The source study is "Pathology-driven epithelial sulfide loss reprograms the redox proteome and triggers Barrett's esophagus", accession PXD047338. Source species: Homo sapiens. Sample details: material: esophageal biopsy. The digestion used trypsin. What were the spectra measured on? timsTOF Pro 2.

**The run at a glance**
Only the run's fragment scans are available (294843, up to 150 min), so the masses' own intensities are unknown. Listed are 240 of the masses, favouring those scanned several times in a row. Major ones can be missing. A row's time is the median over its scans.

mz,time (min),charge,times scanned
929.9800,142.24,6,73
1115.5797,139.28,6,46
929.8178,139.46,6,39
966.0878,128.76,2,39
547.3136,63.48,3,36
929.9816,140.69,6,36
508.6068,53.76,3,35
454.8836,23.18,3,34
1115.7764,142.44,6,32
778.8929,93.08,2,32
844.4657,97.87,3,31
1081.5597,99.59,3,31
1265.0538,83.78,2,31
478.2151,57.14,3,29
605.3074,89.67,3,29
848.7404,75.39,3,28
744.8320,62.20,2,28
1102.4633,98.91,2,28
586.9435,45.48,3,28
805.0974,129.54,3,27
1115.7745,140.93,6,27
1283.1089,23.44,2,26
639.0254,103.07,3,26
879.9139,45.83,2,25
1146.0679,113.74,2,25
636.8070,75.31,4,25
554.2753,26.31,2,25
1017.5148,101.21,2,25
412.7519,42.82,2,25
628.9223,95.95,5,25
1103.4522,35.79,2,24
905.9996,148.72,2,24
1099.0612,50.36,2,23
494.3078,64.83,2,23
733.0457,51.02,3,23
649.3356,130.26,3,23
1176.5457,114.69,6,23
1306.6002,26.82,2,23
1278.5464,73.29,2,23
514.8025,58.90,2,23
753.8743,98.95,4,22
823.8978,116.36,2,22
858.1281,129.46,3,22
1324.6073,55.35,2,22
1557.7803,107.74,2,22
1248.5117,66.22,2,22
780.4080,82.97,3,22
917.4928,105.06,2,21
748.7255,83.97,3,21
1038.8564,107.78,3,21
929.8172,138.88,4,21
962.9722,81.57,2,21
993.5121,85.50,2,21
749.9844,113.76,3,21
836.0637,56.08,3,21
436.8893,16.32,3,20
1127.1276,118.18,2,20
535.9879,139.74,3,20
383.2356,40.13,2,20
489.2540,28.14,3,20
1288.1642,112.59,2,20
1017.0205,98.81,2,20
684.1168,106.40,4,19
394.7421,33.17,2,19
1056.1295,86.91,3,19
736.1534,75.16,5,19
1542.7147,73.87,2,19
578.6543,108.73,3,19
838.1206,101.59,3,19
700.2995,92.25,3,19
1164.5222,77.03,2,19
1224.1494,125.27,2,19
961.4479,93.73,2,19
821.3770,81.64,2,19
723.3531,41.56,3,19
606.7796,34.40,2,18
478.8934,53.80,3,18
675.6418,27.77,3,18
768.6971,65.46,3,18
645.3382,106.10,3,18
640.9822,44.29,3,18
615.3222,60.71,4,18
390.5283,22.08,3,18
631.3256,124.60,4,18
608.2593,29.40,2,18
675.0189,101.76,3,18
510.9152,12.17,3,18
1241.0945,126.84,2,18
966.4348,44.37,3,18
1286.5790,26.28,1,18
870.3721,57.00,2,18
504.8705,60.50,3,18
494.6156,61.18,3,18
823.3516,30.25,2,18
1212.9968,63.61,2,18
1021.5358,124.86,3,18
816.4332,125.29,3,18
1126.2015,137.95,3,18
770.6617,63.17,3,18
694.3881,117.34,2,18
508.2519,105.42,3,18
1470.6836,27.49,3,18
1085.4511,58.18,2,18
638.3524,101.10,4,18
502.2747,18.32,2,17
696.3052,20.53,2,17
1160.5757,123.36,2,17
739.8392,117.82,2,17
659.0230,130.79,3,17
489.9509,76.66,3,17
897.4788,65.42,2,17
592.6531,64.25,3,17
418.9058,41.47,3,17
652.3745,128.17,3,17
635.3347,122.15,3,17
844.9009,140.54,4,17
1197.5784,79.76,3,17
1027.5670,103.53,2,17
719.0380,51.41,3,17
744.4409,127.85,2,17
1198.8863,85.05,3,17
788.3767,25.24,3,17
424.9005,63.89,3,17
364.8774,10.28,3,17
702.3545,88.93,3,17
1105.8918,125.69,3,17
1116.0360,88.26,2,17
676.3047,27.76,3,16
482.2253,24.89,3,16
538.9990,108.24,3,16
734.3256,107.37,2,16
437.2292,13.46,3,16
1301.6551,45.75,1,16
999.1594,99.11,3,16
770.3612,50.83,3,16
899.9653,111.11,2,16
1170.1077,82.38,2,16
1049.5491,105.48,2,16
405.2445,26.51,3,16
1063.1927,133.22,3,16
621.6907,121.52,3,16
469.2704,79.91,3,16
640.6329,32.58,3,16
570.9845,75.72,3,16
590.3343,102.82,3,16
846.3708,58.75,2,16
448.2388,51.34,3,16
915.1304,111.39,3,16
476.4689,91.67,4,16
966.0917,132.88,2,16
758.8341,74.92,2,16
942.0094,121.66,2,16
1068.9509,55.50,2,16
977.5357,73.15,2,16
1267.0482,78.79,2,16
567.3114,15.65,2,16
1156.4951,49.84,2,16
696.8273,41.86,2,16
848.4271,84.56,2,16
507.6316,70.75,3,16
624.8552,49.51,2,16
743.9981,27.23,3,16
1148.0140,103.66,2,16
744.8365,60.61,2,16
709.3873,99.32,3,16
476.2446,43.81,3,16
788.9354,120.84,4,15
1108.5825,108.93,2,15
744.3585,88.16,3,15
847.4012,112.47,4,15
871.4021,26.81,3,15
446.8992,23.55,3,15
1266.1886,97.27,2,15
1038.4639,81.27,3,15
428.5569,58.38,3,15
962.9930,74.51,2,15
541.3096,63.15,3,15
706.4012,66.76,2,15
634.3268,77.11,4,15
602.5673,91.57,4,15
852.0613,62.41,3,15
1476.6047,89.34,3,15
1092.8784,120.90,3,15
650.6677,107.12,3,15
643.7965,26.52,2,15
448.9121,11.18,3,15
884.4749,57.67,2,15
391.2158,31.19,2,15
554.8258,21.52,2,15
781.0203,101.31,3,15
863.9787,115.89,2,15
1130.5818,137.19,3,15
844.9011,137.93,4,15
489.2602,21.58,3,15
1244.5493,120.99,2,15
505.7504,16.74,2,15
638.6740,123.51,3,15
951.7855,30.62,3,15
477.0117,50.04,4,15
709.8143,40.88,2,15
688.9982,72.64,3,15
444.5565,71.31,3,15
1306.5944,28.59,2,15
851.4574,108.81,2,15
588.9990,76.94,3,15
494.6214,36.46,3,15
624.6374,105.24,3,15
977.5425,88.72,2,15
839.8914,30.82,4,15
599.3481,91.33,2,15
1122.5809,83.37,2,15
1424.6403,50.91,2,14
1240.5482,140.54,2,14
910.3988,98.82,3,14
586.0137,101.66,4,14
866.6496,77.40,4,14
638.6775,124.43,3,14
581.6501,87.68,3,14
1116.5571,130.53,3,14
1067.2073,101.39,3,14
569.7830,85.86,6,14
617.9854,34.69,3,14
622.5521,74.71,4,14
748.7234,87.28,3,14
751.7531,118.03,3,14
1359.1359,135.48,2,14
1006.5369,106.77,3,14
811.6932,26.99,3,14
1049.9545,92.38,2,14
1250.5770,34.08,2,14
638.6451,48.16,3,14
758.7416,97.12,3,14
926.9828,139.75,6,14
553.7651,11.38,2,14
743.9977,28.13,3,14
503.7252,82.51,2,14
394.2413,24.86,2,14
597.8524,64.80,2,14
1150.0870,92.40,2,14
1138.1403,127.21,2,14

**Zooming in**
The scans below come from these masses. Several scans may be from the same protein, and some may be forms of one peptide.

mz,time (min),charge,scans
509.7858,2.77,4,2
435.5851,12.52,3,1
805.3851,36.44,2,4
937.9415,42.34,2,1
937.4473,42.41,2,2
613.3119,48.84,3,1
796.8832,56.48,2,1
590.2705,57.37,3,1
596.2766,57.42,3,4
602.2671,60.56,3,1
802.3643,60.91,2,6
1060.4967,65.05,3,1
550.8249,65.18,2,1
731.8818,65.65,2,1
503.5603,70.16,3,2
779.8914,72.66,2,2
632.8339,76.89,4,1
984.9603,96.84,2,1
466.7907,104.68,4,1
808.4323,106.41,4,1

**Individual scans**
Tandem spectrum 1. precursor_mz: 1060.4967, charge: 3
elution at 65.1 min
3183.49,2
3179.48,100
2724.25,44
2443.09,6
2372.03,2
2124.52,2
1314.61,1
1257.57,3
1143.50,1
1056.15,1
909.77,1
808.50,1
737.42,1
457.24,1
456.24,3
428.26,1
Fragment assignments: 2372.03 = y20, 2443.09 = y21, 1257.57 = y22^2, 2724.25 = y24, 456.24 = b5, 737.42 = b8, 3179.48 = parent
Peptide candidates:
#1 VADGLPLAASM(+15.99)QEDEQSGRDLQQYQSQAK [0.60]

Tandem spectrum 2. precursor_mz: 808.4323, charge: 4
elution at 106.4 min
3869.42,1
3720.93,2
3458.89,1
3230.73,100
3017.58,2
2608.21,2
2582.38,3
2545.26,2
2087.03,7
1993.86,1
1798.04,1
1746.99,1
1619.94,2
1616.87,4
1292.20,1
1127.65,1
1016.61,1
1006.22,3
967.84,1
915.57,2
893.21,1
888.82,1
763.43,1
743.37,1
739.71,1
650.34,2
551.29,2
Fragment assignments: 551.29 = y5, 650.34 = y6, 763.43 = y7, 2087.03 = y19, 967.84 = y26^3, 915.57 = b8, 1016.61 = b9, 1746.99 = b15, 3230.73 = parent
Peptide candidates:
#1 SKNILFVITKPDVYKSPASDTYIVFGEAK [0.90]

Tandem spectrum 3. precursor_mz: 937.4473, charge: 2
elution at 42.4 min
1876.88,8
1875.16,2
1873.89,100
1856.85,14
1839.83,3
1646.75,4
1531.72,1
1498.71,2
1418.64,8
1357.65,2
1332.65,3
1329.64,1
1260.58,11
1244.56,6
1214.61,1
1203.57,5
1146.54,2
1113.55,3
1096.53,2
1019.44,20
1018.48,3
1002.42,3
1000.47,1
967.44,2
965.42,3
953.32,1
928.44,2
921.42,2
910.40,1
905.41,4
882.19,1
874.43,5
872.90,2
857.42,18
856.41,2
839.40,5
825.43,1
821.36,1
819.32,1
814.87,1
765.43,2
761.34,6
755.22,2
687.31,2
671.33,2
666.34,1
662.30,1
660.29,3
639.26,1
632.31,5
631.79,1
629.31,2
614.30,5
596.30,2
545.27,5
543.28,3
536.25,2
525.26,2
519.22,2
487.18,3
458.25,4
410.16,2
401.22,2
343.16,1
Fragment assignments: 401.22 = y3, 545.27 = y5, 660.29 = y6, 761.34 = y7, 874.43 = y8, 1018.48 = y10, 1146.54 = y11, 1203.57 = y12, 1260.58 = y13, 1418.64 = y15, 1531.72 = y16, 1646.75 = y17, 343.16 = b3, 543.28 = b5, 614.30 = b6, 671.33 = b7, 856.41 = b9, 1000.47 = b11, 1113.55 = b12, 1214.61 = b13, 1329.64 = b14, 814.87 = y17-H2O^2, 525.26 = b5-H2O, 596.30 = b6-H2O, 839.40 = b9-NH3, 1096.53 = b12-NH3, 928.44 = parent-H2O^2, 1873.89 = parent
Peptide candidates:
#1 VQDLSAGGQGSLTDSGPER [0.99]
Further peaks fit a co-eluting peptide: ENM(+15.99)KLPQPPEGQTYNN/2 at m/z 938.43, with 519.22 = b4, 632.31 = b5, 857.42 = b7, 1019.44 = y9, 1244.56 = y11

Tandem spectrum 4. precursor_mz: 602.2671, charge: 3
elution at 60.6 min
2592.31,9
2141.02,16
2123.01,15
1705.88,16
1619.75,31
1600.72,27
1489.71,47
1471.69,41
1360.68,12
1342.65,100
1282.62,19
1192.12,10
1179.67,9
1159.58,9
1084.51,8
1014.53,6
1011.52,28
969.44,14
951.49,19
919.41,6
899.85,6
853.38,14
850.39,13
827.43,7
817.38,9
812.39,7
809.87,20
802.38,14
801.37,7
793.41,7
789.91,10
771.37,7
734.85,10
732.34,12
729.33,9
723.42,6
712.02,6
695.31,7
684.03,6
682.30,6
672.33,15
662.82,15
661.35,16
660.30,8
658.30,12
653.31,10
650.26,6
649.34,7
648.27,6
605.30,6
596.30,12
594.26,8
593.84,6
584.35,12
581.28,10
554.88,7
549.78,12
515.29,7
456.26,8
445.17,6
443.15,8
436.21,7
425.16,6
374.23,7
Fragment assignments: none
Peptide candidates: unidentified

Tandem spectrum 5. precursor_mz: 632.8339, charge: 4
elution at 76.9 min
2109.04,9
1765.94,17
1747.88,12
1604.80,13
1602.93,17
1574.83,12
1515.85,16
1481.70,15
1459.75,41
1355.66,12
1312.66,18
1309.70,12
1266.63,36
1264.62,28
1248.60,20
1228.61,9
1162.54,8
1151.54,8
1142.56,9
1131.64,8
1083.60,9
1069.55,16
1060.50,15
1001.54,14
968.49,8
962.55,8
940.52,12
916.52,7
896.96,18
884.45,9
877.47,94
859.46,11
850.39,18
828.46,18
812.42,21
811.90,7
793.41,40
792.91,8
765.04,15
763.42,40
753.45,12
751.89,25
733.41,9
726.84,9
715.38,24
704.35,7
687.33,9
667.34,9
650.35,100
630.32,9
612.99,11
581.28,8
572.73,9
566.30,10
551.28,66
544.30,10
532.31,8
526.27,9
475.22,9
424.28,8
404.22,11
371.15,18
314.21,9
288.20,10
Against scan 2, this peptide measures about 702.39 Da lighter. Shared peaks include that scan's y5, y6 and y7. Moved by the same mass: scan 2's b9 to 314.21 (b3 here).
Fragment assignments: 404.22 = y4, 551.28 = y5, 650.35 = y6, 763.42 = y7, 1142.56 = y10, 314.21 = b3, 753.45 = b7, 916.52 = b8, 1131.64 = b10, 792.91 = b15-H2O^2, 793.41 = b15-NH3^2, 1747.88 = b16-H2O
Peptide candidates:
#1 VITKPDVYKSPASDTYIVFGEAK [0.90]

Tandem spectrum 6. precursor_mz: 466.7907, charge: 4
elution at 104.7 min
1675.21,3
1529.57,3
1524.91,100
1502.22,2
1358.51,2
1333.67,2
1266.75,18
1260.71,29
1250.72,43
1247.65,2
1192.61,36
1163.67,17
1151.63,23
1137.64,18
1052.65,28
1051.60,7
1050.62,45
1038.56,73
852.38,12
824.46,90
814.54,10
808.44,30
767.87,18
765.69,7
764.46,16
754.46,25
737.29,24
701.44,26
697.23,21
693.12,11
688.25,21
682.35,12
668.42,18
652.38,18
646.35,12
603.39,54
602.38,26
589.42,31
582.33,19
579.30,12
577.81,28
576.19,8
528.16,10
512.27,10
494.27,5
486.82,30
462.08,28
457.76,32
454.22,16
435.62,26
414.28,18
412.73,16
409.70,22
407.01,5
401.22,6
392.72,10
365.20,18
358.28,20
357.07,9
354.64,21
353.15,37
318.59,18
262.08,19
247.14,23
Fragment assignments: 602.38 = y5, 701.44 = y6, 814.54 = y7, 1524.91 = y13, 1050.62 = b9
Peptide candidates:
#1 ILISLRPQELVDVIKK [0.90]

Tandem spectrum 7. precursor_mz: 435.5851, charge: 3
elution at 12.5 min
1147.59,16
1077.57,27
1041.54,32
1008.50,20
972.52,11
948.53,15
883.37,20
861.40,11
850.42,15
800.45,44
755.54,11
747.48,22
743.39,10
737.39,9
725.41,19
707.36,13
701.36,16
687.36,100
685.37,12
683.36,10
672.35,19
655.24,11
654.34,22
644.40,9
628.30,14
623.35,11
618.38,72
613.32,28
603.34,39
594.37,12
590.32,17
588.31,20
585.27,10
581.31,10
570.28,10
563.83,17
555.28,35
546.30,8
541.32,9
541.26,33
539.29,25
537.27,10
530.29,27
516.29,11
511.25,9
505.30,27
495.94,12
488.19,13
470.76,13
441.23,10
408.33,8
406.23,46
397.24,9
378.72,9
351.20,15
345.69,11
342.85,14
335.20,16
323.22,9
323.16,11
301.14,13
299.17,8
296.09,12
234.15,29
Fragment assignments: 335.20 = y3, 406.23 = y4, 505.30 = y5, 618.38 = y6, 948.53 = y9, 1077.57 = y10, 539.29 = y10^2, 603.34 = y11^2, 687.36 = b6, 800.45 = b7, 530.29 = y10-H2O^2, 541.26 = b5-H2O
Peptide candidates:
#1 VKESDKLVATSK [0.99]

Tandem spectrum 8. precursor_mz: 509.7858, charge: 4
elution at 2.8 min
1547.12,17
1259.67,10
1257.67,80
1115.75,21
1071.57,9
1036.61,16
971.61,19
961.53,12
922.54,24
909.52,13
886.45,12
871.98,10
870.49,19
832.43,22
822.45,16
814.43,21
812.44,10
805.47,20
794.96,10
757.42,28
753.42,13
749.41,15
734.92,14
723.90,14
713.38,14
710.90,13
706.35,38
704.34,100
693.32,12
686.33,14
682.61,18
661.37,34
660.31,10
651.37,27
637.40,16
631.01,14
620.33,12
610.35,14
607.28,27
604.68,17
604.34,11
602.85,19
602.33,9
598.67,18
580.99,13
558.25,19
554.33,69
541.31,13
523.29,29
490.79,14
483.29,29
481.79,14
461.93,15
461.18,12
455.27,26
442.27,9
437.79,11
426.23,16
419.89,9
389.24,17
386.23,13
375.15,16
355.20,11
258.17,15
Fragment assignments: 607.28 = y5, 704.34 = y6, 832.43 = y7, 1257.67 = y11, 419.89 = y11^3, 757.42 = y13^2, 870.49 = y15^2, 604.34 = y16^3, 523.29 = b5, 602.85 = b11^2, 686.33 = y6-H2O, 814.43 = y7-H2O, 1071.57 = y9-H2O, 620.33 = y11-H2O^2, 871.98 = b16-H2O^2, 355.20 = PEK internal, 426.23 = APEK internal, 461.18 = TTEE internal, 554.33 = PAEKK internal, 604.68 = y16^3 M+1
Peptide candidates:
#1 KPAPEKKPAEKKPTTEEK [0.90]

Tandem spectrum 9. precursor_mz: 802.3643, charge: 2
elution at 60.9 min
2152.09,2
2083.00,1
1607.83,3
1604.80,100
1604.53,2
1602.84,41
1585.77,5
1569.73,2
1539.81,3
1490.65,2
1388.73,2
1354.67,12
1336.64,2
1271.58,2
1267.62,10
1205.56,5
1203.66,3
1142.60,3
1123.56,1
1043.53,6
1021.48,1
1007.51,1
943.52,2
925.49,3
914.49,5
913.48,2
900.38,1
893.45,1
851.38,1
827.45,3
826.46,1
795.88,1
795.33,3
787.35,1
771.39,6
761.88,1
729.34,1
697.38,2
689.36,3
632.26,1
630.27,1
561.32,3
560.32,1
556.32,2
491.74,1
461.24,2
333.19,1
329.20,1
Fragment assignments: 851.38 = y7, 1490.65 = y13, 900.38 = b8
Peptide candidates:
#1 (+42.01)-ALDGPEQM(+15.99)ELEEGK [0.60]

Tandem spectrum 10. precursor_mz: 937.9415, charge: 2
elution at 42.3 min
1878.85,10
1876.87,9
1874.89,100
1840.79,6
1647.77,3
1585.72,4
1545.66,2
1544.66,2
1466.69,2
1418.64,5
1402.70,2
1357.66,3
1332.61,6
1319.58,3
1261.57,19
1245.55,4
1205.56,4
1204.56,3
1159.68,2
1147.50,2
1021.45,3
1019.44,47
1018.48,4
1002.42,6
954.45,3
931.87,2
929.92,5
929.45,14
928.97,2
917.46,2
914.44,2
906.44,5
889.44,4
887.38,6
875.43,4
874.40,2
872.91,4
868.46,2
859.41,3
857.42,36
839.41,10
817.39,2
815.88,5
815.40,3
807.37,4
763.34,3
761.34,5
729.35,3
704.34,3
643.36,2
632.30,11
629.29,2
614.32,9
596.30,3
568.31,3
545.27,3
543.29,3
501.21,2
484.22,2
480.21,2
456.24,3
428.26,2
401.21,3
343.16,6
Against scan 3, the neutral mass is about 0.99 Da heavier. The peaks in common include scan 3's b3, b5, y3, y5, y7 and y10. Shifted by that mass: that scan's y12 to 1204.56, y13 to 1261.57, y17 to 1647.77.
Fragment assignments: 401.21 = y3, 545.27 = y5, 761.34 = y7, 1018.48 = y10, 1204.56 = y12, 1261.57 = y13, 1332.61 = y14, 1647.77 = y17, 343.16 = b3, 456.24 = b4, 543.29 = b5, 614.32 = b6, 914.44 = b10, 596.30 = b6-H2O, 839.41 = b9-H2O, 1874.89 = parent, 1205.56 = y12 M+1
Peptide candidates:
#1 VQDLSAGGQ(+0.98)GSLTDSGPER [0.90]

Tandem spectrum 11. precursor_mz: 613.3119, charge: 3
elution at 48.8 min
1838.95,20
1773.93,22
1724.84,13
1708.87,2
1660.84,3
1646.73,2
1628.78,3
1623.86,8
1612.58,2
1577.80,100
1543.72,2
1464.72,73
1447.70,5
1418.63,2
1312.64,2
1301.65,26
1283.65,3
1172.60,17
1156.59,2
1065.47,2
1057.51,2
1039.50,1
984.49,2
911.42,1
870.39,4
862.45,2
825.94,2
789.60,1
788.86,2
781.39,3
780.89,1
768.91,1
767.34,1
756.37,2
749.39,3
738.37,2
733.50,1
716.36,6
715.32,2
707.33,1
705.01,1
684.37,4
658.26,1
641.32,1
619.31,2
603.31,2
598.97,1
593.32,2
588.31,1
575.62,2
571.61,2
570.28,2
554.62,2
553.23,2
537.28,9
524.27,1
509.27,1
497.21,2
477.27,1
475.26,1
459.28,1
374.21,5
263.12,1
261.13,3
Fragment assignments: 475.26 = y4, 619.31 = y6, 716.36 = y7, 1172.60 = y11, 1301.65 = y12, 1464.72 = y13, 1577.80 = y14, 1724.84 = y15, 374.21 = b3, 537.28 = b4, 1283.65 = y12-H2O, 1447.70 = y13-NH3, 780.89 = y14-NH3^2, 1660.84 = y15-CH4SO, 509.27 = a4, 553.23 = M(+15.99)IYE internal
Peptide candidates:
#1 LM(+15.99)IYEVSNRPSGVSNR [0.99]

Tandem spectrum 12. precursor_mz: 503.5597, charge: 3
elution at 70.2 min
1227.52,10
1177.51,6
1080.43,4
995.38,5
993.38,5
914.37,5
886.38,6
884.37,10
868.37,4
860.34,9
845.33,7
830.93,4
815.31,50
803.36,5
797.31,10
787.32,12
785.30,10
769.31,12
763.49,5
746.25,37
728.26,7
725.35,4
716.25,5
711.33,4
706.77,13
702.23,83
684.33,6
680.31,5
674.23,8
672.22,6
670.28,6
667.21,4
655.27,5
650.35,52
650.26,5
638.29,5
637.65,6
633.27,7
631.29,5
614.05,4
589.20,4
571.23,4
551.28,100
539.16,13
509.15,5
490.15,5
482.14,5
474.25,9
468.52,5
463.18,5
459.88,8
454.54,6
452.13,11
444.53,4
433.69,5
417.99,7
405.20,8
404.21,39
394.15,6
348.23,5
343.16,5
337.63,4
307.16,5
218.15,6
Relative to scan 5, the neutral mass is about 1019.65 Da lighter. Recurring here: scan 5's y4, y5 and y6.
Fragment assignments: 218.15 = y2, 404.21 = y4, 551.28 = y5, 650.35 = y6, 711.33 = y13^2, 343.16 = b4, 482.14 = b5, 746.25 = b7, 728.26 = b7-H2O
Peptide candidates:
#1 SPASDTYIVFGEAK and an aluminium ion in place of three protons (+23.958 Da), position not fixed by the fragments [0.90]

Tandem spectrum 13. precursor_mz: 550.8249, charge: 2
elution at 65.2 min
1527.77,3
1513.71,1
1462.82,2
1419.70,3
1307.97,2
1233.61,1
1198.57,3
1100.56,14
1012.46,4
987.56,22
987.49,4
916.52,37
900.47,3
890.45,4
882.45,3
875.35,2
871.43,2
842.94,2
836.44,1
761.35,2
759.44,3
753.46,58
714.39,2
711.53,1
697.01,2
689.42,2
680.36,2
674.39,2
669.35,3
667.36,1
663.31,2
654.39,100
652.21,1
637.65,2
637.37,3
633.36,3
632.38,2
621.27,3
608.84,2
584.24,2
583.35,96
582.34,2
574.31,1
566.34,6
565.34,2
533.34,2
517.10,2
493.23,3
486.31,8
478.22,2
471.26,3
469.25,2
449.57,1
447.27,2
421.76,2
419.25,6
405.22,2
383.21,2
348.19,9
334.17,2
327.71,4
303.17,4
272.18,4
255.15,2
Fragment assignments: 583.35 = y5, 654.39 = y6, 753.46 = y7, 916.52 = y8, 987.56 = y9, 348.19 = b3, 255.15 = y2-NH3, 565.34 = y5-H2O, 637.37 = y6-NH3, 334.17 = AYV internal
Peptide candidates:
#1 LAYVAPTIPR [0.99]

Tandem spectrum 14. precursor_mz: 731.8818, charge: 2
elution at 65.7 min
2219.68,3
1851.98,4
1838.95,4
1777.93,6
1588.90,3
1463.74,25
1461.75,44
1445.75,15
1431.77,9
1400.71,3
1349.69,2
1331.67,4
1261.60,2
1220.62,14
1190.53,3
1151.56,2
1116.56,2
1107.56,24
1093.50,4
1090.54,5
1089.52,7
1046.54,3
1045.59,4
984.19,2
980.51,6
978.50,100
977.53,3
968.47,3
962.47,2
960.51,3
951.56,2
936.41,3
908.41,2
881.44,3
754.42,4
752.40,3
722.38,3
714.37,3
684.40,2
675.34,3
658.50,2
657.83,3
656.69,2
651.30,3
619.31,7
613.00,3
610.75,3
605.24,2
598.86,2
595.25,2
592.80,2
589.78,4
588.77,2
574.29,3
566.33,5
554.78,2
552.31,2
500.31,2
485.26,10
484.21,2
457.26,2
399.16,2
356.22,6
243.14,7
Fragment assignments: 566.33 = y5, 752.40 = y6, 881.44 = y7, 978.50 = y8, 1107.56 = y9, 1220.62 = y10, 1349.69 = y11, 675.34 = y11^2, 243.14 = b2, 356.22 = b3, 485.26 = b4, 968.47 = b8, 960.51 = y8-H2O, 1089.52 = y9-H2O, 1090.54 = y9-NH3, 1331.67 = y11-H2O, 457.26 = a4
Peptide candidates:
#1 LEIEPEWAYGKK [0.99]

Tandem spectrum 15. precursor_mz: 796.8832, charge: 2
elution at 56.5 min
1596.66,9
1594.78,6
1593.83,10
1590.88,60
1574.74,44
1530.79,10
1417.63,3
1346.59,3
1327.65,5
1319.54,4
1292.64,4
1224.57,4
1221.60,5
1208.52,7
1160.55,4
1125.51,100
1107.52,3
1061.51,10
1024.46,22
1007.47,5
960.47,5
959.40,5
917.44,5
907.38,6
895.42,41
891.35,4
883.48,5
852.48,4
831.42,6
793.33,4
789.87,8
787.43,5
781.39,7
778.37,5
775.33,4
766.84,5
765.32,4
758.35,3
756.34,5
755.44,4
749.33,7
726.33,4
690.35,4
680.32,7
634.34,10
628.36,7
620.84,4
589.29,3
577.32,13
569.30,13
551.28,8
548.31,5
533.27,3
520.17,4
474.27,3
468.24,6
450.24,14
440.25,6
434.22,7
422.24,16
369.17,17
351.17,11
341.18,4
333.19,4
Fragment assignments: 434.22 = y4, 634.34 = y6, 781.39 = y7, 895.42 = y8, 1024.46 = y9, 1125.51 = y10, 1224.57 = y11, 369.17 = b4, 468.24 = b5, 569.30 = b6, 959.40 = b9, 831.42 = y8-CH4SO, 1061.51 = y10-CH4SO, 351.17 = b4-H2O, 450.24 = b5-H2O, 551.28 = b6-H2O, 680.32 = b7-H2O, 440.25 = a5
Peptide candidates:
#1 IN(-17.03)GTVTENM(+15.99)SLTDAK [0.70]

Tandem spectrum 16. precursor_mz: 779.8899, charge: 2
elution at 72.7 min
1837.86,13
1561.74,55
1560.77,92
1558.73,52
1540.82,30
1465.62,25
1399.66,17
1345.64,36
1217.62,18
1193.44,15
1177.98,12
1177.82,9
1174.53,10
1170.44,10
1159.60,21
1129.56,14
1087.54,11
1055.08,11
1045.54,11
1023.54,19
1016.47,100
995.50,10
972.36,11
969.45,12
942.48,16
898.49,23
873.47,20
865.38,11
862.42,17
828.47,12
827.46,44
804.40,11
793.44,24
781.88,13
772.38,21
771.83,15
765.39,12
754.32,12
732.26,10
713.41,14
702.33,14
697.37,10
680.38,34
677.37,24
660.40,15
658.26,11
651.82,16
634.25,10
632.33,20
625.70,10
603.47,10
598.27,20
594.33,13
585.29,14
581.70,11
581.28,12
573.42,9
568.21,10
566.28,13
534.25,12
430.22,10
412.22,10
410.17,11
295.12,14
Fragment assignments: 862.42 = y7, 1016.47 = y9, 1129.56 = y10, 430.22 = b5, 412.22 = b5-H2O
Peptide candidates:
#1 ATSVALPGWSPSETR [0.40]

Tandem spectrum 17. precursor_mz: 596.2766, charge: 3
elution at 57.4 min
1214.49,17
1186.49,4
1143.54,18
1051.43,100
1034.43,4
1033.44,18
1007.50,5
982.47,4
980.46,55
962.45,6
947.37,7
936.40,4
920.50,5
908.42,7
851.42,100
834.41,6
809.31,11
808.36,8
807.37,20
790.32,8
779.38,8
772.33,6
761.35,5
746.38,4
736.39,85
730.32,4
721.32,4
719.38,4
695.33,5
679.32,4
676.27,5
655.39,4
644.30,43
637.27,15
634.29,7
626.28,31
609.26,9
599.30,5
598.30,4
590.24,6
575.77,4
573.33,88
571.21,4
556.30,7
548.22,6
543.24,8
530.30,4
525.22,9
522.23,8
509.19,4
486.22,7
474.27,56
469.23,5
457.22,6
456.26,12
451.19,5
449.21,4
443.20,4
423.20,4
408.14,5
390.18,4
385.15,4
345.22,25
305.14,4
Fragment assignments: 345.22 = y3, 474.27 = y4, 573.33 = y5, 736.39 = y6, 851.42 = y7, 980.46 = y8, 1143.54 = y9, 644.30 = b6, 807.37 = b7, 936.40 = b8, 1051.43 = b9, 1214.49 = b10, 456.26 = y4-H2O, 556.30 = y5-NH3, 962.45 = y8-H2O, 626.28 = b6-H2O, 1186.49 = a10
Peptide candidates:
#1 NKDQGTYEDYVEGLR [0.99]

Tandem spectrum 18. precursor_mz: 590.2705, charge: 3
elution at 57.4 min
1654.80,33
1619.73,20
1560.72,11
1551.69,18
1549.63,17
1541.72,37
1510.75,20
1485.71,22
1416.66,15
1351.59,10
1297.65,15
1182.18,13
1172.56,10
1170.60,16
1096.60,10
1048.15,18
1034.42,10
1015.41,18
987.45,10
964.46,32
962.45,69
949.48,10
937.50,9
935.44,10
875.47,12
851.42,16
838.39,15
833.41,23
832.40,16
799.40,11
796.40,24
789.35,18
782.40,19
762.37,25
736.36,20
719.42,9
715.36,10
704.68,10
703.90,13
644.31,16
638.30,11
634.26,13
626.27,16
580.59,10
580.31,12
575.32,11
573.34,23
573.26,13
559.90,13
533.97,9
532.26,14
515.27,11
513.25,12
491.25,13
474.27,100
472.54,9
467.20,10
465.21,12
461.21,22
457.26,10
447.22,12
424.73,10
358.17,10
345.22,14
Against scan 17, this peptide measures about 18.02 Da lighter. Recurring here: scan 17's y3, y4 and y5. Shifted by that mass: that scan's y7 to 833.41, y8 to 962.45.
Fragment assignments: 345.22 = y3, 474.27 = y4, 573.34 = y5, 833.41 = y7, 962.45 = y8, 1654.80 = y14, 358.17 = b3, 644.31 = b6, 789.35 = b7-H2O, 1015.41 = b9-H2O
Peptide candidates:
#1 NKDQGTYED(-18.01)YVEGLR [0.50]
#2 NKDQGTYE(-18.01)DYVEGLR [0.25]
#3 NKDQGT(-18.01)YEDYVEGLR [0.05]
Localization is not certain.

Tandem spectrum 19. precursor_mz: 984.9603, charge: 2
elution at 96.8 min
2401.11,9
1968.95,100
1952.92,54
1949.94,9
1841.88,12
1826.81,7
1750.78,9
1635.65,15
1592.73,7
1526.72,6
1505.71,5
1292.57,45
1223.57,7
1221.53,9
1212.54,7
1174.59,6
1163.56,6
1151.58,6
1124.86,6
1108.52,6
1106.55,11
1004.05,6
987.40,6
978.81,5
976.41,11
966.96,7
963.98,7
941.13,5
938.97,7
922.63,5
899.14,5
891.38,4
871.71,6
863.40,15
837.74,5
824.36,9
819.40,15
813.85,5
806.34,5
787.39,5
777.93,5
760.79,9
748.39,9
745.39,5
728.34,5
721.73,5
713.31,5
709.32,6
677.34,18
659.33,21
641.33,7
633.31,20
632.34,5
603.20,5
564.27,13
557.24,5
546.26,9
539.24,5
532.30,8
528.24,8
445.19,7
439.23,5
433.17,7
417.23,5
Fragment assignments: 633.31 = y5, 819.40 = y6, 1221.53 = y10, 1292.57 = y11, 564.27 = b5, 677.34 = b6, 748.39 = b7, 863.40 = b8, 546.26 = b5-H2O, 659.33 = b6-H2O
Peptide candidates:
#1 LFDSTIADEGTWTLEDR [0.90]

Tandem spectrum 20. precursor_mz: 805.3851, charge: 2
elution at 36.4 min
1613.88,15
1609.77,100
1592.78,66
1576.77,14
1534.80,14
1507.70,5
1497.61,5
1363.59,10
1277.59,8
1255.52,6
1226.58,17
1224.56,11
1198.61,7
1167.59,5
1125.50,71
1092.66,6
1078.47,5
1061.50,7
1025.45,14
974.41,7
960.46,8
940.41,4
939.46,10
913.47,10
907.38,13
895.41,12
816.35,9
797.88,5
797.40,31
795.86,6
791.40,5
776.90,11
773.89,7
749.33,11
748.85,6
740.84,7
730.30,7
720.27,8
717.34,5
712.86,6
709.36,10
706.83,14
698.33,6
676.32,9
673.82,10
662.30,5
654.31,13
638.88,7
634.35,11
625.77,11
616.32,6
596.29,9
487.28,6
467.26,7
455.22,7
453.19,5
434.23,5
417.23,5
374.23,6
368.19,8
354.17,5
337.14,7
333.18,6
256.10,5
Fragment assignments: 333.18 = y3, 434.23 = y4, 634.35 = y6, 895.41 = y8, 1125.50 = y10, 1224.56 = y11, 748.85 = y14^2, 1277.59 = b12, 616.32 = y6-H2O, 960.46 = y9-CH4SO, 654.31 = y12-H2O^2, 368.19 = b4-H2O, 467.26 = b5-H2O, 698.33 = b7-NH3, 1609.77 = parent
Peptide candidates:
#1 INGTVTENM(+15.99)SLTDAK [0.99]

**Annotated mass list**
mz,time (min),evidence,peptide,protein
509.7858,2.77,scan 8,KPAPEKKPAEKKPTTEEK,RPL4
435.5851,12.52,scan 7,VKESDKLVATSK,SNX9
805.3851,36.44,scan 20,INGTVTENM(+15.99)SLTDAK,TJP1
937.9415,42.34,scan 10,VQDLSAGGQ(+0.98)GSLTDSGPER,TXLNA
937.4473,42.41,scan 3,VQDLSAGGQGSLTDSGPER,TXLNA
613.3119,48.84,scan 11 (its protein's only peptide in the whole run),LM(+15.99)IYEVSNRPSGVSNR,IGLV2-14 (rests on one peptide)
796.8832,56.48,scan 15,IN(-17.03)GTVTENM(+15.99)SLTDAK (uncertain),"TJP1, if the peptide is right"
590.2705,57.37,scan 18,NKDQGTYED(-18.01)YVEGLR (site uncertain),MYL6
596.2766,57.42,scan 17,NKDQGTYEDYVEGLR,MYL6
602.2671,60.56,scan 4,unassigned,-
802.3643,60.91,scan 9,(+42.01)-ALDGPEQM(+15.99)ELEEGK (uncertain),"PSMC5, if the peptide is right"
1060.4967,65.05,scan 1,VADGLPLAASM(+15.99)QEDEQSGRDLQQYQSQAK (uncertain),"SEC22B, if the peptide is right"
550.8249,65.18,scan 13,LAYVAPTIPR,PPP1R12A
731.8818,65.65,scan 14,LEIEPEWAYGKK,FKBP3
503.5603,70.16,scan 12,"SPASDTYIVFGEAK plus an aluminium ion in place of three protons (+23.958 Da), site not determined",NACA
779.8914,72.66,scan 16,ATSVALPGWSPSETR (only a guess),"PKN2, if the peptide is right"
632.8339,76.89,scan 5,VITKPDVYKSPASDTYIVFGEAK,NACA
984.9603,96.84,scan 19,LFDSTIADEGTWTLEDR,NUDCD2
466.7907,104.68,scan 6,ILISLRPQELVDVIKK,ITPR3
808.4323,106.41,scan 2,SKNILFVITKPDVYKSPASDTYIVFGEAK,NACA

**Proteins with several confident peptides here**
- Scans 2, 5 and 12: 3 peptides of Nascent polypeptide-associated complex subunit alpha (NACA, Q13765). These scans cover residues 99-127 of its 215 residues.